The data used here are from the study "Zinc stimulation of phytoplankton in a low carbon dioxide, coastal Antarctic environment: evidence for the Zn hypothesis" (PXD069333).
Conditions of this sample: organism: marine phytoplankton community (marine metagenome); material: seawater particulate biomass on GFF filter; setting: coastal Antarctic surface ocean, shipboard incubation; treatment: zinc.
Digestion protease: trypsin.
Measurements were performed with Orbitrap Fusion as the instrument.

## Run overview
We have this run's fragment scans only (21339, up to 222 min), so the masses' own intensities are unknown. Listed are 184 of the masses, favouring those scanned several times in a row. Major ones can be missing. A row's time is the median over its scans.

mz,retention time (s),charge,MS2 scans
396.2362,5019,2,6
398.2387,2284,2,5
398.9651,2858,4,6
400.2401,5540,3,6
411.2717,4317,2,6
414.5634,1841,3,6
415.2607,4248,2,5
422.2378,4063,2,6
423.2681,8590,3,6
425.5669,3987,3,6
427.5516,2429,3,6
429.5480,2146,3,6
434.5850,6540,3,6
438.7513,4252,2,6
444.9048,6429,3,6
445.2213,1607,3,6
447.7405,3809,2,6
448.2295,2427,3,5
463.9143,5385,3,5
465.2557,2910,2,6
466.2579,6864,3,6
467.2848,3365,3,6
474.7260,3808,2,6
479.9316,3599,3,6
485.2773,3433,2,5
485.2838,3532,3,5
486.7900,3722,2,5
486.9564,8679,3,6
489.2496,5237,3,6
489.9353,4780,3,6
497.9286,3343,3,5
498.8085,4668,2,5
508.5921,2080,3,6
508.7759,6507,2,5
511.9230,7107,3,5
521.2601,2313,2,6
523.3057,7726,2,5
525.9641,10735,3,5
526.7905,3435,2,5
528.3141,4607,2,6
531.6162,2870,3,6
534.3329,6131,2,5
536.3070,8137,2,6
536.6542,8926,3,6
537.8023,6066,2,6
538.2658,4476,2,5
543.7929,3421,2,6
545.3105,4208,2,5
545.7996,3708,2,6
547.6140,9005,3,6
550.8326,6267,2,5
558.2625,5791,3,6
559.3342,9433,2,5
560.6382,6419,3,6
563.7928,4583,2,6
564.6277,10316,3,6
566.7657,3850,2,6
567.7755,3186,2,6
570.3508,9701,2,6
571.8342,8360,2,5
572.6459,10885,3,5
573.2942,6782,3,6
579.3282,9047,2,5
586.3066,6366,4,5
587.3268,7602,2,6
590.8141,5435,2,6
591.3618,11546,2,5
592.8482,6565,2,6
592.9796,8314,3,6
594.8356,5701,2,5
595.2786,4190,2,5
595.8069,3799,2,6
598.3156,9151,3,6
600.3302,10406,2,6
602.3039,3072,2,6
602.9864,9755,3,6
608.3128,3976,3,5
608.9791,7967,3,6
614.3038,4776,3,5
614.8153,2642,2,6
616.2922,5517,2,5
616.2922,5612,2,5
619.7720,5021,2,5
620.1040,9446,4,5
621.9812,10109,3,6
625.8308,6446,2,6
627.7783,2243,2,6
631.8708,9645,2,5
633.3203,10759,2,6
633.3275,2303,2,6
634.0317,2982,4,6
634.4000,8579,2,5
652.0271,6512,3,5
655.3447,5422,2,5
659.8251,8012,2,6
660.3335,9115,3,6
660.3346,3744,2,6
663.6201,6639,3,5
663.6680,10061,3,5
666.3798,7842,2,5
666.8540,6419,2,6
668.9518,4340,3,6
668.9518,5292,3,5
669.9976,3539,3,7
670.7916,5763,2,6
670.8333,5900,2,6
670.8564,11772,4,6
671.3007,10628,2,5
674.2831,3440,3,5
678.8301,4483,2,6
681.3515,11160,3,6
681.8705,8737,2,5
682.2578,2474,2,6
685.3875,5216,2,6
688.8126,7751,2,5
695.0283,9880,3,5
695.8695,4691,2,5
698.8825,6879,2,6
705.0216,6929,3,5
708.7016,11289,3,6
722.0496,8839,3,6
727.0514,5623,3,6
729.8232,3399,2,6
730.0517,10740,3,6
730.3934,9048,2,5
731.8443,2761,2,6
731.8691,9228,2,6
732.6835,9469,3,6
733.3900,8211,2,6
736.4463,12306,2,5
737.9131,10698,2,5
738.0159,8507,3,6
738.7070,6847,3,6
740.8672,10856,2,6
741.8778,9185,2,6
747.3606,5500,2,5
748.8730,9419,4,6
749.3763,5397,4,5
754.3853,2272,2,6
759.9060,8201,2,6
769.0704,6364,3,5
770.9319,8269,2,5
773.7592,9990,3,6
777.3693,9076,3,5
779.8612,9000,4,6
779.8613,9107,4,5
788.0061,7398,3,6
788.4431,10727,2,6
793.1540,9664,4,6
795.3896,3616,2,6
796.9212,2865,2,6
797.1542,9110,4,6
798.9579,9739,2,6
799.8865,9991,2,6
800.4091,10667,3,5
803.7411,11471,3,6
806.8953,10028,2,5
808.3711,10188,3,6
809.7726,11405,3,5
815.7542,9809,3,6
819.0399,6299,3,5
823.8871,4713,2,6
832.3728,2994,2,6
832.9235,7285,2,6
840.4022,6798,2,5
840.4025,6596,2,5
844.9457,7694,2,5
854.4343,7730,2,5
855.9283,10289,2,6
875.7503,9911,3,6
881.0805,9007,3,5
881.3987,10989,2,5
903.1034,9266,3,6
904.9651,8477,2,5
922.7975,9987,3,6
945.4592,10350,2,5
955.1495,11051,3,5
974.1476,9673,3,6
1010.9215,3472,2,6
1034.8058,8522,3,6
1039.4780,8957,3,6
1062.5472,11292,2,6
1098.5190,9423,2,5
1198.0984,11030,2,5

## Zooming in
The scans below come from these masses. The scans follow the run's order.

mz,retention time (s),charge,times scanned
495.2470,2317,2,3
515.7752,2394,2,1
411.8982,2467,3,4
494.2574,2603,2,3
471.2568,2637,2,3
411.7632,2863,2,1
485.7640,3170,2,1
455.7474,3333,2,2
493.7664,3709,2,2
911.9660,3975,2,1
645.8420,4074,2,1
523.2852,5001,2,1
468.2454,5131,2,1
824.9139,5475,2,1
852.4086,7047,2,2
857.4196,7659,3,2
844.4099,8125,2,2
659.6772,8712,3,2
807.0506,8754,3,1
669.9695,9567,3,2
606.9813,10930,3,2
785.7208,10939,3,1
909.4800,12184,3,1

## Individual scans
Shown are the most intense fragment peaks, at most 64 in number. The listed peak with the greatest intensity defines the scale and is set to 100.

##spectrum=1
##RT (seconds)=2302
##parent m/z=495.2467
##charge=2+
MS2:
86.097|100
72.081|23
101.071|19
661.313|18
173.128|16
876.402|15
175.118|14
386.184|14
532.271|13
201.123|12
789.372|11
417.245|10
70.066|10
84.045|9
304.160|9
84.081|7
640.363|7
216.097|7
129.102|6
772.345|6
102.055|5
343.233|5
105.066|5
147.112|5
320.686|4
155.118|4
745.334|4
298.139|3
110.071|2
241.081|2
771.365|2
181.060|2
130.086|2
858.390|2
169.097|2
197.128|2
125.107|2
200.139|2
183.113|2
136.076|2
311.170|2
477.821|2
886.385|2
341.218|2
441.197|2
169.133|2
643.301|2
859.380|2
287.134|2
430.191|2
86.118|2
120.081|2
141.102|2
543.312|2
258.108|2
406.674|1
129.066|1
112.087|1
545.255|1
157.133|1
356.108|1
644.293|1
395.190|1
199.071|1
Matched peaks: none
First choice: not identified

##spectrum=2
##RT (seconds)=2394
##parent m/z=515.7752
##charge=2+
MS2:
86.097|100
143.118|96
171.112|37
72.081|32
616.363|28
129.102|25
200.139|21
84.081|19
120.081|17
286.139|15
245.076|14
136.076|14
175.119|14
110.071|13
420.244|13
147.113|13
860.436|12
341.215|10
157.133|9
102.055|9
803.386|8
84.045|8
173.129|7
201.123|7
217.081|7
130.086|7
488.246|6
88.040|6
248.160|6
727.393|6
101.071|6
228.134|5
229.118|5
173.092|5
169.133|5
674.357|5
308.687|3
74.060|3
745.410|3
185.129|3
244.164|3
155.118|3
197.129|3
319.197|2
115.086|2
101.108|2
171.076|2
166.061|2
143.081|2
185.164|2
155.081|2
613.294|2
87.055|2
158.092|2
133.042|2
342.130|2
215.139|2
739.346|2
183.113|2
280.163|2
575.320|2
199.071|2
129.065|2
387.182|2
Matched peaks: 147.113: y1, 248.160: y2, 319.197: y3, 420.244: y4, 616.363: y6, 308.687: y6^2+, 745.410: y7, 860.436: y8, 171.112: b2, 286.139: b3, 129.102: y1-H2O, 130.086: y1-NH3, 727.393: y7-H2O, 143.118: a2, 155.081: internal-TA-H2O, 169.133: internal-PV-CO, 173.092: internal-TA, 173.129: internal-VT-CO, 183.113: internal-VT-H2O, 197.129: internal-PV, 201.123: internal-VT, 217.081: internal-DE-CO, 229.118: internal-LD, 245.076: internal-DE, 342.130: internal-DEP, 72.081: immonium V, 74.060: immonium T, 84.045: immonium E-H2O, 84.081: immonium K-NH3, 86.097: immonium L/I, 88.040: immonium D, 101.108: immonium K, 102.055: immonium E
First choice: GLDEPVTATK
Probability: 0.99

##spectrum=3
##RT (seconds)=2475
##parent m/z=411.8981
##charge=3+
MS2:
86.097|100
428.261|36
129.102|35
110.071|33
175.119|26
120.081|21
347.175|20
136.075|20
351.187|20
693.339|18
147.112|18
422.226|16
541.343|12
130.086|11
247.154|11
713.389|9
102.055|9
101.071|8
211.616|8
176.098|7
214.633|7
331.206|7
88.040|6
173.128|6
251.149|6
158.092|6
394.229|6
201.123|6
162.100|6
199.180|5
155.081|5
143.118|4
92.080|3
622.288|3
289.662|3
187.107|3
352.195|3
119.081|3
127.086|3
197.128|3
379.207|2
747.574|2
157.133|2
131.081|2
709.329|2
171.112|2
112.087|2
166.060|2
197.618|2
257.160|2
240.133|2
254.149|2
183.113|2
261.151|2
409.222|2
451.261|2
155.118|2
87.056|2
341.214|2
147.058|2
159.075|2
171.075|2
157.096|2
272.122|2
Matched peaks: 175.119: y1, 331.206: y3, 428.261: y4, 214.633: y4^2+, 541.343: y5, 713.389: y7, 351.187: b3, 176.098: b3^2+, 422.226: b4, 211.616: b4^2+, 261.151: b5^2+, 289.662: b6^2+, 693.339: b7, 347.175: b7^2+, 158.092: y1-NH3, 257.160: y2-NH3, 394.229: a4, 127.086: internal-PG-CO, 129.102: internal-VG-CO, 143.118: internal-AV-CO, 155.081: internal-PG, 157.096: internal-VG, 171.112: internal-AV, 254.149: internal-PGV, 272.122: internal-VGD, 86.097: immonium L/I, 88.040: immonium D, 110.071: immonium H, 112.087: immonium R-NH3
First choice: RGHAVGDIPGVR
Probability: 0.99

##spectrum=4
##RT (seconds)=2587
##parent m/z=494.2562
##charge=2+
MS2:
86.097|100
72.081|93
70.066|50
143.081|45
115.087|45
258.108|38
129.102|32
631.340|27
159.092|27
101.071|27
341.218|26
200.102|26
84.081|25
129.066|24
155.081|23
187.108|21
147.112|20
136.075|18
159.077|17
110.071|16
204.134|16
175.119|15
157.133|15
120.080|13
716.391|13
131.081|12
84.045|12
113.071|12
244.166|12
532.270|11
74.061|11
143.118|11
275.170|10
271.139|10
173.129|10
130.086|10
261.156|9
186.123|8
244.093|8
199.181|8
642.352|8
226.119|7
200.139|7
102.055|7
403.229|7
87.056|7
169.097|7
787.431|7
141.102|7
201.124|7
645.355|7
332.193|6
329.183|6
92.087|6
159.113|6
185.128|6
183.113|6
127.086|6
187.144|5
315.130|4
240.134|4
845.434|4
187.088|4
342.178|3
Matched peaks: 147.112: y1, 204.134: y2, 275.170: y3, 631.340: y7, 845.434: y9, 143.081: b2, 258.108: b3, 129.102: y1-H2O, 130.086: y1-NH3, 186.123: y2-H2O, 187.108: y2-NH3, 115.087: a2, 101.071: internal-GA-CO, 129.066: internal-GA, 157.133: internal-LA-CO, 185.128: internal-LA, 244.093: internal-GAD, 72.081: immonium V, 84.081: immonium K-NH3, 86.097: immonium L/I
First choice: AADVGADLAGK
Probability: 0.75
Next best: anything else (prob. 0.25)

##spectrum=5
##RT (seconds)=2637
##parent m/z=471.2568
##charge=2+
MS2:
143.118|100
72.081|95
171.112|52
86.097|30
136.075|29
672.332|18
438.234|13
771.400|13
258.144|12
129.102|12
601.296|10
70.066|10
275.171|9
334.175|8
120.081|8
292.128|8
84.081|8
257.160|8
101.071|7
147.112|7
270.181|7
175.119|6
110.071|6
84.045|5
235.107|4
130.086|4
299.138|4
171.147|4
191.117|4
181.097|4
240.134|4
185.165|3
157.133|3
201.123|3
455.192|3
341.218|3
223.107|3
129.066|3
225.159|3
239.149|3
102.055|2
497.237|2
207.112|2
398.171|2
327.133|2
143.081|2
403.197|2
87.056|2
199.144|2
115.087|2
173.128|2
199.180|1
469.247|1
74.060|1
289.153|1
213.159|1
Matched peaks: 147.112: y1, 275.171: y2, 438.234: y3, 601.296: y4, 672.332: y5, 771.400: y6, 171.112: b2, 270.181: b3, 341.218: b4, 129.102: y1-H2O, 130.086: y1-NH3, 257.160: y2-H2O, 258.144: y2-NH3, 143.118: a2, 185.165: internal-IV-CO, 207.112: internal-AY-CO, 213.159: internal-IV, 235.107: internal-AY, 292.128: internal-YQ, 299.138: internal-YY-CO, 327.133: internal-YY, 334.175: internal-VAY, 398.171: internal-AYY, 455.192: internal-YYQ, 497.237: internal-VAYY, 72.081: immonium V, 84.045: immonium Q-NH3, 84.081: immonium K-NH3, 86.097: immonium L/I, 101.071: immonium Q, 136.075: immonium Y
First choice: GIVAYYQK
Probability: 0.95

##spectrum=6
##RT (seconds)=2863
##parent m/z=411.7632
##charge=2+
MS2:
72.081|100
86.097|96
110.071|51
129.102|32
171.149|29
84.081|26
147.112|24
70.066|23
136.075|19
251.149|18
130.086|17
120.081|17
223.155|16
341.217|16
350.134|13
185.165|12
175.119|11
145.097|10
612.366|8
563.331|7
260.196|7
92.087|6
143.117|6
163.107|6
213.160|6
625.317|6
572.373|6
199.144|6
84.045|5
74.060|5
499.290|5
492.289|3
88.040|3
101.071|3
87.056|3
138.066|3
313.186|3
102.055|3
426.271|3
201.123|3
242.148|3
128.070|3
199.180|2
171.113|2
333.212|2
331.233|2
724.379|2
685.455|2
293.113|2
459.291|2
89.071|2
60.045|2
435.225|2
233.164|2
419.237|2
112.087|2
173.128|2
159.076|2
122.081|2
Matched peaks: 147.112: y1, 260.196: y2, 331.233: y3, 459.291: y4, 572.373: y5, 685.455: y6, 251.149: b2, 492.289: b4, 563.331: b5, 129.102: y1-H2O, 130.086: y1-NH3, 223.155: a2, 313.186: internal-LQA, 426.271: internal-LLQA, 84.045: immonium Q-NH3, 84.081: immonium K-NH3, 86.097: immonium L/I, 101.071: immonium Q, 110.071: immonium H
First choice: HLLQALK
Probability: 0.99

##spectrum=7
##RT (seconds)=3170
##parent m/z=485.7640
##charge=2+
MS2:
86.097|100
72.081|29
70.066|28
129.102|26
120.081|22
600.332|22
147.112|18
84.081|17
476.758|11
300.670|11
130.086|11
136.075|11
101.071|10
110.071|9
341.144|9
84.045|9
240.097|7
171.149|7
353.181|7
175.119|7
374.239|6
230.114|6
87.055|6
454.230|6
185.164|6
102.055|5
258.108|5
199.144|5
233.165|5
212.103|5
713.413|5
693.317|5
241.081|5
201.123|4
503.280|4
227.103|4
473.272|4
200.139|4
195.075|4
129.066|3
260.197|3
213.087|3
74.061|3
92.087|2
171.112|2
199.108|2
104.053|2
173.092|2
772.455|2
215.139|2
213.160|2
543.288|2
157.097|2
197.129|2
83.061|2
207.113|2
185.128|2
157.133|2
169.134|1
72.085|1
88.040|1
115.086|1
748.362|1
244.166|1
Matched peaks: 147.112: y1, 260.197: y2, 374.239: y3, 503.280: y4, 600.332: y5, 300.670: y5^2+, 713.413: y6, 258.108: b2, 129.102: y1-H2O, 130.086: y1-NH3, 240.097: b2-H2O, 241.081: b2-NH3, 353.181: b3-H2O, 693.317: b6-H2O, 101.071: a1, 230.114: a2, 476.758: precursor-H2O^2+, 199.108: internal-PE-CO, 227.103: internal-PE, 341.144: internal-PEN, 454.230: internal-LPEN, 70.066: immonium P, 84.045: immonium E-H2O, 84.081: immonium K-NH3, 86.097: immonium L/I, 87.055: immonium N, 102.055: immonium E
First choice: QELPENLK
Probability: 0.99

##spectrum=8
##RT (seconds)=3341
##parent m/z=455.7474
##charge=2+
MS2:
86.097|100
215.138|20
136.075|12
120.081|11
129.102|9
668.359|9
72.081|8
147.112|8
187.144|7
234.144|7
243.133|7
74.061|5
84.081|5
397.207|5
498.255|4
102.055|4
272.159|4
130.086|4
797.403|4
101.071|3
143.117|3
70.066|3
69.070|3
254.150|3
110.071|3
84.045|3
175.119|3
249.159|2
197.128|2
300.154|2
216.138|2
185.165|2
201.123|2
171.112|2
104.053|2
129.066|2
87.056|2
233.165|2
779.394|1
Matched peaks: 147.112: y1, 234.144: y2, 397.207: y3, 498.255: y4, 668.359: y6, 797.403: y7, 243.133: b2, 300.154: b3, 129.102: y1-H2O, 130.086: y1-NH3, 779.394: y7-H2O, 215.138: a2, 272.159: a3, 143.117: internal-GL-CO, 171.112: internal-GL, 74.061: immonium T, 84.045: immonium E-H2O, 84.081: immonium K-NH3, 86.097: immonium L/I, 102.055: immonium E, 136.075: immonium Y
First choice: IEGLTYSK
Probability: 0.98

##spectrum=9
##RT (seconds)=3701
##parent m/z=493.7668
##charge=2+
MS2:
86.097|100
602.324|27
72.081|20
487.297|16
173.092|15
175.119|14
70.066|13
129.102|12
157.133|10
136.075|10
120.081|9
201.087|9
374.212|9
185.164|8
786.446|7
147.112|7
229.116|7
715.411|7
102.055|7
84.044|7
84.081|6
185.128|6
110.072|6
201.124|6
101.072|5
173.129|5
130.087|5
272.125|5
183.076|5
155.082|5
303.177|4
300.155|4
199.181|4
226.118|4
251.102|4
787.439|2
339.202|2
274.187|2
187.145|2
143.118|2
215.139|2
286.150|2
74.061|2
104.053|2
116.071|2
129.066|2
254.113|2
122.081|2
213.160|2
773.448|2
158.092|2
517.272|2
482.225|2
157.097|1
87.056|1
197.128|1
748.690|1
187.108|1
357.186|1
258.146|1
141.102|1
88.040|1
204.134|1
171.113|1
Matched peaks: 175.119: y1, 303.177: y2, 374.212: y3, 487.297: y4, 602.324: y5, 715.411: y6, 786.446: y7, 201.087: b2, 272.125: b3, 158.092: y1-NH3, 286.150: y2-NH3, 357.186: y3-NH3, 183.076: b2-H2O, 254.113: b3-H2O, 482.225: b5-H2O, 102.055: a1, 173.092: a2, 157.133: internal-AL-CO, 185.128: internal-AL, 201.124: internal-LD-CO, 229.116: internal-LD, 300.155: internal-ALD, 84.044: immonium E-H2O, 86.097: immonium L/I, 88.040: immonium D, 101.072: immonium Q
First choice: EAALDLAQR
Probability: 0.99

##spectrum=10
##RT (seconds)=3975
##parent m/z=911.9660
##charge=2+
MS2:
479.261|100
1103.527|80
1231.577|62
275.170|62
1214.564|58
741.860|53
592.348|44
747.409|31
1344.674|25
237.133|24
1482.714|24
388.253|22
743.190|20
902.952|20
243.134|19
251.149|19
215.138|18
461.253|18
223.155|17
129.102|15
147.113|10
Matched peaks: 147.113: y1, 275.170: y3, 388.253: y4, 1103.527: y11, 1231.577: y12, 1344.674: y13, 243.134: b2, 479.261: b4, 592.348: b5, 129.102: y1-H2O, 1214.564: y12-NH3, 461.253: b4-H2O, 215.138: a2, 902.952: precursor-H2O^2+, 223.155: internal-HL-CO, 237.133: internal-VH, 251.149: internal-HL
First choice: EIVHLQAGQC(+57.02)GNQIGAK
Probability: 0.60
Next best: EIVHIQGGQC(+71.04)GNQIGAK (prob. 0.15); ELVHIQGGQC(+71.04)GNQIGAK (prob. 0.15)

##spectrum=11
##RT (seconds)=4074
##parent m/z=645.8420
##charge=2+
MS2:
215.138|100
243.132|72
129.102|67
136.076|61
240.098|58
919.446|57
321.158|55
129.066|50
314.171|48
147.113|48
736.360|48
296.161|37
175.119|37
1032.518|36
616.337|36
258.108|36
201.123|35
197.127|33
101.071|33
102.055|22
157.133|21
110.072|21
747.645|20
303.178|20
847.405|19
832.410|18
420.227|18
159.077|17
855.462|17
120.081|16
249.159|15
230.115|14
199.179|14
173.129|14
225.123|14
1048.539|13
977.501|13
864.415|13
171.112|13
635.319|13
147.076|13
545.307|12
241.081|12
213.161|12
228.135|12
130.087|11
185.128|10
Matched peaks: 147.113: y1, 321.158: y2, 420.227: y3, 635.319: y5, 736.360: y6, 864.415: y7, 977.501: y8, 1048.539: y9, 243.132: b2, 314.171: b3, 129.102: y1-H2O, 130.087: y1-NH3, 847.405: y7-NH3, 225.123: b2-H2O, 296.161: b3-H2O, 102.055: a1, 215.138: a2, 101.071: immonium Q
First choice: ELALQTSQVC(+71.04)K
Probability: 0.90

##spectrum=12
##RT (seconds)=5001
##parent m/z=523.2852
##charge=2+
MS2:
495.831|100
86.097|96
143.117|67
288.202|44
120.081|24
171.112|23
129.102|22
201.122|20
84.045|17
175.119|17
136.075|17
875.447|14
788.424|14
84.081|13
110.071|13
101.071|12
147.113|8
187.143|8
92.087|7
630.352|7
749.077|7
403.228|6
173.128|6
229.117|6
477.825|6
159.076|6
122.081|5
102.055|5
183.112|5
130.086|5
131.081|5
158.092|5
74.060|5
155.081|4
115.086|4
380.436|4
Matched peaks: 175.119: y1, 288.202: y2, 403.228: y3, 630.352: y5, 788.424: y7, 875.447: y8, 171.112: b2, 158.092: y1-NH3, 143.117: a2, 131.081: internal-SA-CO, 159.076: internal-SA, 173.128: internal-LS-CO, 183.112: internal-LS-H2O, 201.122: internal-LS, 229.117: internal-LD, 86.097: immonium L/I
First choice: GLSSANLDIR
Probability: 0.99

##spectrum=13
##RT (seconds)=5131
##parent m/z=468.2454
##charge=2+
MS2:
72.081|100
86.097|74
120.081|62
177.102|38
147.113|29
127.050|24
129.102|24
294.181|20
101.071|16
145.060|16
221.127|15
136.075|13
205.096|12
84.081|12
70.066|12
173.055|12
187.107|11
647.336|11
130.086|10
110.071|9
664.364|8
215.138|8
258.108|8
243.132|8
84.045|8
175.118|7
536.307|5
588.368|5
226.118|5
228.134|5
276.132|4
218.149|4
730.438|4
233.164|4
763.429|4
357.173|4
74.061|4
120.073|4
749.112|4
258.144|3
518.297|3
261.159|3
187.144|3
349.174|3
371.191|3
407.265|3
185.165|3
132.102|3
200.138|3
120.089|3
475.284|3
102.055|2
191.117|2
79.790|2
Matched peaks: 147.113: y1, 294.181: y2, 407.265: y3, 536.307: y4, 664.364: y5, 763.429: y6, 173.055: b2, 129.102: y1-H2O, 130.086: y1-NH3, 518.297: y4-H2O, 647.336: y5-NH3, 145.060: a2, 200.138: internal-VQ-CO, 215.138: internal-EI-CO, 228.134: internal-VQ, 233.164: internal-IF-CO, 243.132: internal-EI, 258.108: internal-QE, 261.159: internal-IF, 357.173: internal-VQE, 371.191: internal-QEI, 72.081: immonium V, 84.045: immonium E-H2O, 84.081: immonium K-NH3, 86.097: immonium L/I, 101.071: immonium Q, 102.055: immonium E, 120.081: immonium F
First choice: GDVQEIFK
Probability: 0.99

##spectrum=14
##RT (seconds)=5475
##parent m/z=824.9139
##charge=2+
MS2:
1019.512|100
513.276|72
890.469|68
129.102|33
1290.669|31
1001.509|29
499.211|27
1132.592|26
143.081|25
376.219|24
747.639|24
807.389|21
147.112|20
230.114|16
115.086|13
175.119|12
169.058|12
Matched peaks: 147.112: y1, 376.219: y4, 513.276: y5, 890.469: y8, 1019.512: y9, 1132.592: y10, 1290.669: y12, 143.081: b2, 230.114: b3, 129.102: y1-H2O, 1001.509: y9-H2O, 499.211: b6-H2O, 115.086: a2
First choice: AASEGTIETYIHTGAK
Probability: 0.99

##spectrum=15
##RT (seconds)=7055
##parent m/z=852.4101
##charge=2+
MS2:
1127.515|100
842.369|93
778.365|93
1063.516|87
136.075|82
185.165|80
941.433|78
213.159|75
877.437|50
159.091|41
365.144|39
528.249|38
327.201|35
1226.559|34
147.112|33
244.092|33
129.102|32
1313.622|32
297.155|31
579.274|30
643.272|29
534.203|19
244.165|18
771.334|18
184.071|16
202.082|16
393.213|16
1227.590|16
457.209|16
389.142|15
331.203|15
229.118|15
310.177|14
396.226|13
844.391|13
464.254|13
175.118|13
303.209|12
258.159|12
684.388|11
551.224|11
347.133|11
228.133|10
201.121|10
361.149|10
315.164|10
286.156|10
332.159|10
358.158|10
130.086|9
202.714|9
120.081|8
Matched peaks: 147.112: y1, 310.177: y2, 457.209: y3, 528.249: y4, 643.272: y5, 771.334: y6, 842.369: y7, 941.433: y8, 1127.515: y9, 213.159: b2, 327.201: b3, 129.102: y1-H2O, 130.086: y1-NH3, 393.213: y3-CH4SO, 579.274: y5-CH4SO, 778.365: y7-CH4SO, 877.437: y8-CH4SO, 1063.516: y9-CH4SO, 396.226: b4-H2O, 185.165: a2, 184.071: internal-NS-H2O, 202.082: internal-NS, 228.133: internal-LN, 244.092: internal-QD, 258.159: internal-WV-CO, 286.156: internal-WV, 297.155: internal-LNS-H2O, 315.164: internal-LNS, 347.133: internal-NSY-H2O, 365.144: internal-NSY, 551.224: internal-NSYW, 136.075: immonium Y, 159.091: immonium W
First choice: VLNSYWVAQDAM(+15.99)YK
Probability: 0.99

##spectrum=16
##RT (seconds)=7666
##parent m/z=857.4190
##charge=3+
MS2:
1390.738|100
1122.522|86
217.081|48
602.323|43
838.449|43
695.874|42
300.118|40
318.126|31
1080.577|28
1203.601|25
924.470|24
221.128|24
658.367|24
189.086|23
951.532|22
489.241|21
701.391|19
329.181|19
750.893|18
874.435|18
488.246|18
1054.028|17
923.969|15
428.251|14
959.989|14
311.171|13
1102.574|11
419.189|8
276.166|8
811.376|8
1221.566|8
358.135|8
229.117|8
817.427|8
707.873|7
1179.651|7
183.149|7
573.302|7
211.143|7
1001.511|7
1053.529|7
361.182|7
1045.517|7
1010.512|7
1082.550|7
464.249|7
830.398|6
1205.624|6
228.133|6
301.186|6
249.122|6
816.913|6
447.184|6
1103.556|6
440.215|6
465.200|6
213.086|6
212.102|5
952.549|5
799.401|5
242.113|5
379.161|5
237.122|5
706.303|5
Matched peaks: 361.182: y3, 489.241: y4, 602.323: y5, 701.391: y6, 838.449: y7, 951.532: y8, 1080.577: y9, 1179.651: y10, 1390.738: y12, 695.874: y12^2+, 816.913: y14^2+, 874.435: y15^2+, 923.969: y16^2+, 1053.529: y19^2+, 217.081: b2, 318.126: b3, 465.200: b4, 750.893: y13-H2O^2+, 300.118: b3-H2O, 447.184: b4-H2O, 706.303: b7-H2O, 189.086: a2, 212.102: internal-PN, 221.128: internal-TF-CO, 229.117: internal-VE, 249.122: internal-TF, 311.171: internal-PNV, 358.135: internal-DNQ, 440.215: internal-PNVE, 924.470: y16^2+ isotope, 1054.028: y19^2+ isotope
First choice: SETFSTAVDNQPNVEIHVLQGER
Probability: 0.99

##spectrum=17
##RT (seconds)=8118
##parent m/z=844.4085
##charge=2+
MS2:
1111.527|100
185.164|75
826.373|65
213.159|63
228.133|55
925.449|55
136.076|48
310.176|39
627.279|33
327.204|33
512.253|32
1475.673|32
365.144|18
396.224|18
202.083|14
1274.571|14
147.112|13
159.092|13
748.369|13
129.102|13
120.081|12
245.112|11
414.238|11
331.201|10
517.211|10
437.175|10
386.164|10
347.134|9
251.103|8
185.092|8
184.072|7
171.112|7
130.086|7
Against scan 15, this peptide measures about 16.00 Da lighter. Shared peaks include that scan's b2, b3, y1 and y2. Shifted by that mass: scan 15's y4 to 512.253, y5 to 627.279, y7 to 826.373, y8 to 925.449, y9 to 1111.527.
Matched peaks: 147.112: y1, 310.176: y2, 512.253: y4, 627.279: y5, 826.373: y7, 925.449: y8, 1111.527: y9, 1274.571: y10, 1475.673: y12, 213.159: b2, 327.204: b3, 414.238: b4, 129.102: y1-H2O, 130.086: y1-NH3, 396.224: b4-H2O, 185.164: a2, 171.112: internal-VA, 184.072: internal-NS-H2O, 202.083: internal-NS, 228.133: internal-LN, 251.103: internal-SY, 347.134: internal-NSY-H2O, 365.144: internal-NSY, 386.164: internal-AQDA, 136.076: immonium Y, 159.092: immonium W
First choice: VLNSYWVAQDAMYK
Probability: 0.99

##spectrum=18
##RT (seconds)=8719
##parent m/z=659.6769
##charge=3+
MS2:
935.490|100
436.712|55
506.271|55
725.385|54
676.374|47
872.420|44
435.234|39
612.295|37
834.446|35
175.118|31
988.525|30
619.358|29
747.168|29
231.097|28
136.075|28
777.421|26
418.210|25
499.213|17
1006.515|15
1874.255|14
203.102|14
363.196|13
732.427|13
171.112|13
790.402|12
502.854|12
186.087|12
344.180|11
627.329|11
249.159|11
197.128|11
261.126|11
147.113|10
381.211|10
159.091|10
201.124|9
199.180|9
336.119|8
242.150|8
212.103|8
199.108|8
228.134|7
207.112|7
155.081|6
Matched peaks: 175.118: y1, 435.234: y3, 506.271: y4, 619.358: y5, 676.374: y6, 777.421: y7, 834.446: y8, 935.490: y9, 499.213: b5, 612.295: b6, 725.385: b7, 872.420: b8, 418.210: y3-NH3, 171.112: internal-LG, 186.087: internal-NA, 212.103: internal-PN, 242.150: internal-GIA, 261.126: internal-IM(+15.99)
First choice: DPNATIIM(+15.99)LGTGTGIAP(+15.99)FR
Probability: 0.70
Next best: anything else (prob. 0.30)

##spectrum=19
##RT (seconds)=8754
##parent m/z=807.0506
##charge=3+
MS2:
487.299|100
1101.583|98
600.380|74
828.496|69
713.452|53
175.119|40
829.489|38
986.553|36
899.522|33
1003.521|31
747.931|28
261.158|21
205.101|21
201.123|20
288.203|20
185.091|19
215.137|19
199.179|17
Matched peaks: 175.119: y1, 288.203: y2, 487.299: y4, 600.380: y5, 828.496: y7, 899.522: y8, 986.553: y9, 1101.583: y10, 205.101: a2
First choice: TMPM(+15.99)HIADNAGYDSADLIAQLR
Probability: 0.60
Next best: TM(+15.99)PMHIADNAGYDSADLIAQLR (prob. 0.25)
The peaks do not settle the modification site.

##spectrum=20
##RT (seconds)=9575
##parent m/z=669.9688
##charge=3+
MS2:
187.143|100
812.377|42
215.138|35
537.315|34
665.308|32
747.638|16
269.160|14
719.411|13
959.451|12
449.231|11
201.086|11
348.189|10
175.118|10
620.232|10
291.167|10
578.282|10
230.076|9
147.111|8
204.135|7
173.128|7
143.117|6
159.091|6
Matched peaks: 147.111: y1, 204.135: y2, 291.167: y3, 348.189: y4, 449.231: y5, 578.282: y6, 665.308: y7, 812.377: y8, 959.451: y9, 215.138: b2, 187.143: a2, 230.076: internal-GGD
First choice: TIGGGDDAFNTFFSETGSGK
Probability: 0.99

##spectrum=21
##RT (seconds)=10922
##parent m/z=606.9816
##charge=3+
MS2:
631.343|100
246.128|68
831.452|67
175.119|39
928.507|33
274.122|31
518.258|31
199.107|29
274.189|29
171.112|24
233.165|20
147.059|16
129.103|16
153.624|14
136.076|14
Matched peaks: none
First choice: no reliable match

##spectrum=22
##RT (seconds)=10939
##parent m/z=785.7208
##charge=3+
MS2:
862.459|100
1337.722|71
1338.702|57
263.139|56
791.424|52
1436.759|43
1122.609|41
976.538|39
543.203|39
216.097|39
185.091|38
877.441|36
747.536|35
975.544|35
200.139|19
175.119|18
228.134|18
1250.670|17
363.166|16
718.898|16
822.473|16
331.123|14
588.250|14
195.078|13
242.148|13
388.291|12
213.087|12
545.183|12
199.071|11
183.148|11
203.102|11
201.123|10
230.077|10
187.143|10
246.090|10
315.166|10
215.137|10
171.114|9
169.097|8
Matched peaks: 388.291: y3, 791.424: y7, 862.459: y8, 975.544: y9, 1122.609: y10, 1250.670: y11, 1436.759: y13, 213.087: b2-H2O, 543.203: b5-H2O, 203.102: a2, 200.139: internal-NI-CO, 216.097: internal-TN, 228.134: internal-NI, 230.077: internal-ND, 246.090: internal-MN, 315.166: internal-VSQ, 331.123: internal-TND, 363.166: internal-SQF
First choice: ETTNDMNIVSQFLANSSDLKK
Probability: 0.90

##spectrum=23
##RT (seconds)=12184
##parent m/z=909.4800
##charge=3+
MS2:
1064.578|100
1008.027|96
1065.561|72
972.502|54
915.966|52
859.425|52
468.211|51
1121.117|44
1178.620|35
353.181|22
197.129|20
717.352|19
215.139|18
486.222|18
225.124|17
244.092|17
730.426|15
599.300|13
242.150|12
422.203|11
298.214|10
Matched peaks: 730.426: y6, 859.425: y15^2+, 915.966: y16^2+, 972.502: y17^2+, 1008.027: y18^2+, 1064.578: y19^2+, 1121.117: y20^2+, 1178.620: y21^2+, 486.222: b4, 599.300: b5, 225.124: b2-H2O, 353.181: b3-H2O, 468.211: b4-H2O, 215.139: a2, 242.150: internal-LQ, 244.092: internal-QD, 298.214: internal-IIA
First choice: ELQDIIAILGLDELSEEDRQTVAR
Probability: 0.90

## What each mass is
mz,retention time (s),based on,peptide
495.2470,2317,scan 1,unknown
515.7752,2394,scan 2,GLDEPVTATK
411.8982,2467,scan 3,RGHAVGDIPGVR
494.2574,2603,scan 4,AADVGADLAGK (uncertain)
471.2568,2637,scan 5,GIVAYYQK
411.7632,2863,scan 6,HLLQALK
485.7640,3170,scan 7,QELPENLK
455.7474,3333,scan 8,IEGLTYSK
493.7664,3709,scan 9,EAALDLAQR
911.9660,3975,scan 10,EIVHLQAGQC(+57.02)GNQIGAK (uncertain)
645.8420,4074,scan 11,ELALQTSQVC(+71.04)K
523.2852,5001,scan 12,GLSSANLDIR
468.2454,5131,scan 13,GDVQEIFK
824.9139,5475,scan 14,AASEGTIETYIHTGAK
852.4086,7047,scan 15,VLNSYWVAQDAM(+15.99)YK
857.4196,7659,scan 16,SETFSTAVDNQPNVEIHVLQGER
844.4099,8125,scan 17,VLNSYWVAQDAMYK
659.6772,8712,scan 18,DPNATIIM(+15.99)LGTGTGIAP(+15.99)FR (uncertain)
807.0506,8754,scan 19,TMPM(+15.99)HIADNAGYDSADLIAQLR (site uncertain)
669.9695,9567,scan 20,TIGGGDDAFNTFFSETGSGK
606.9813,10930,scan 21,unknown
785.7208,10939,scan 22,ETTNDMNIVSQFLANSSDLKK
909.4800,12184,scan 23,ELQDIIAILGLDELSEEDRQTVAR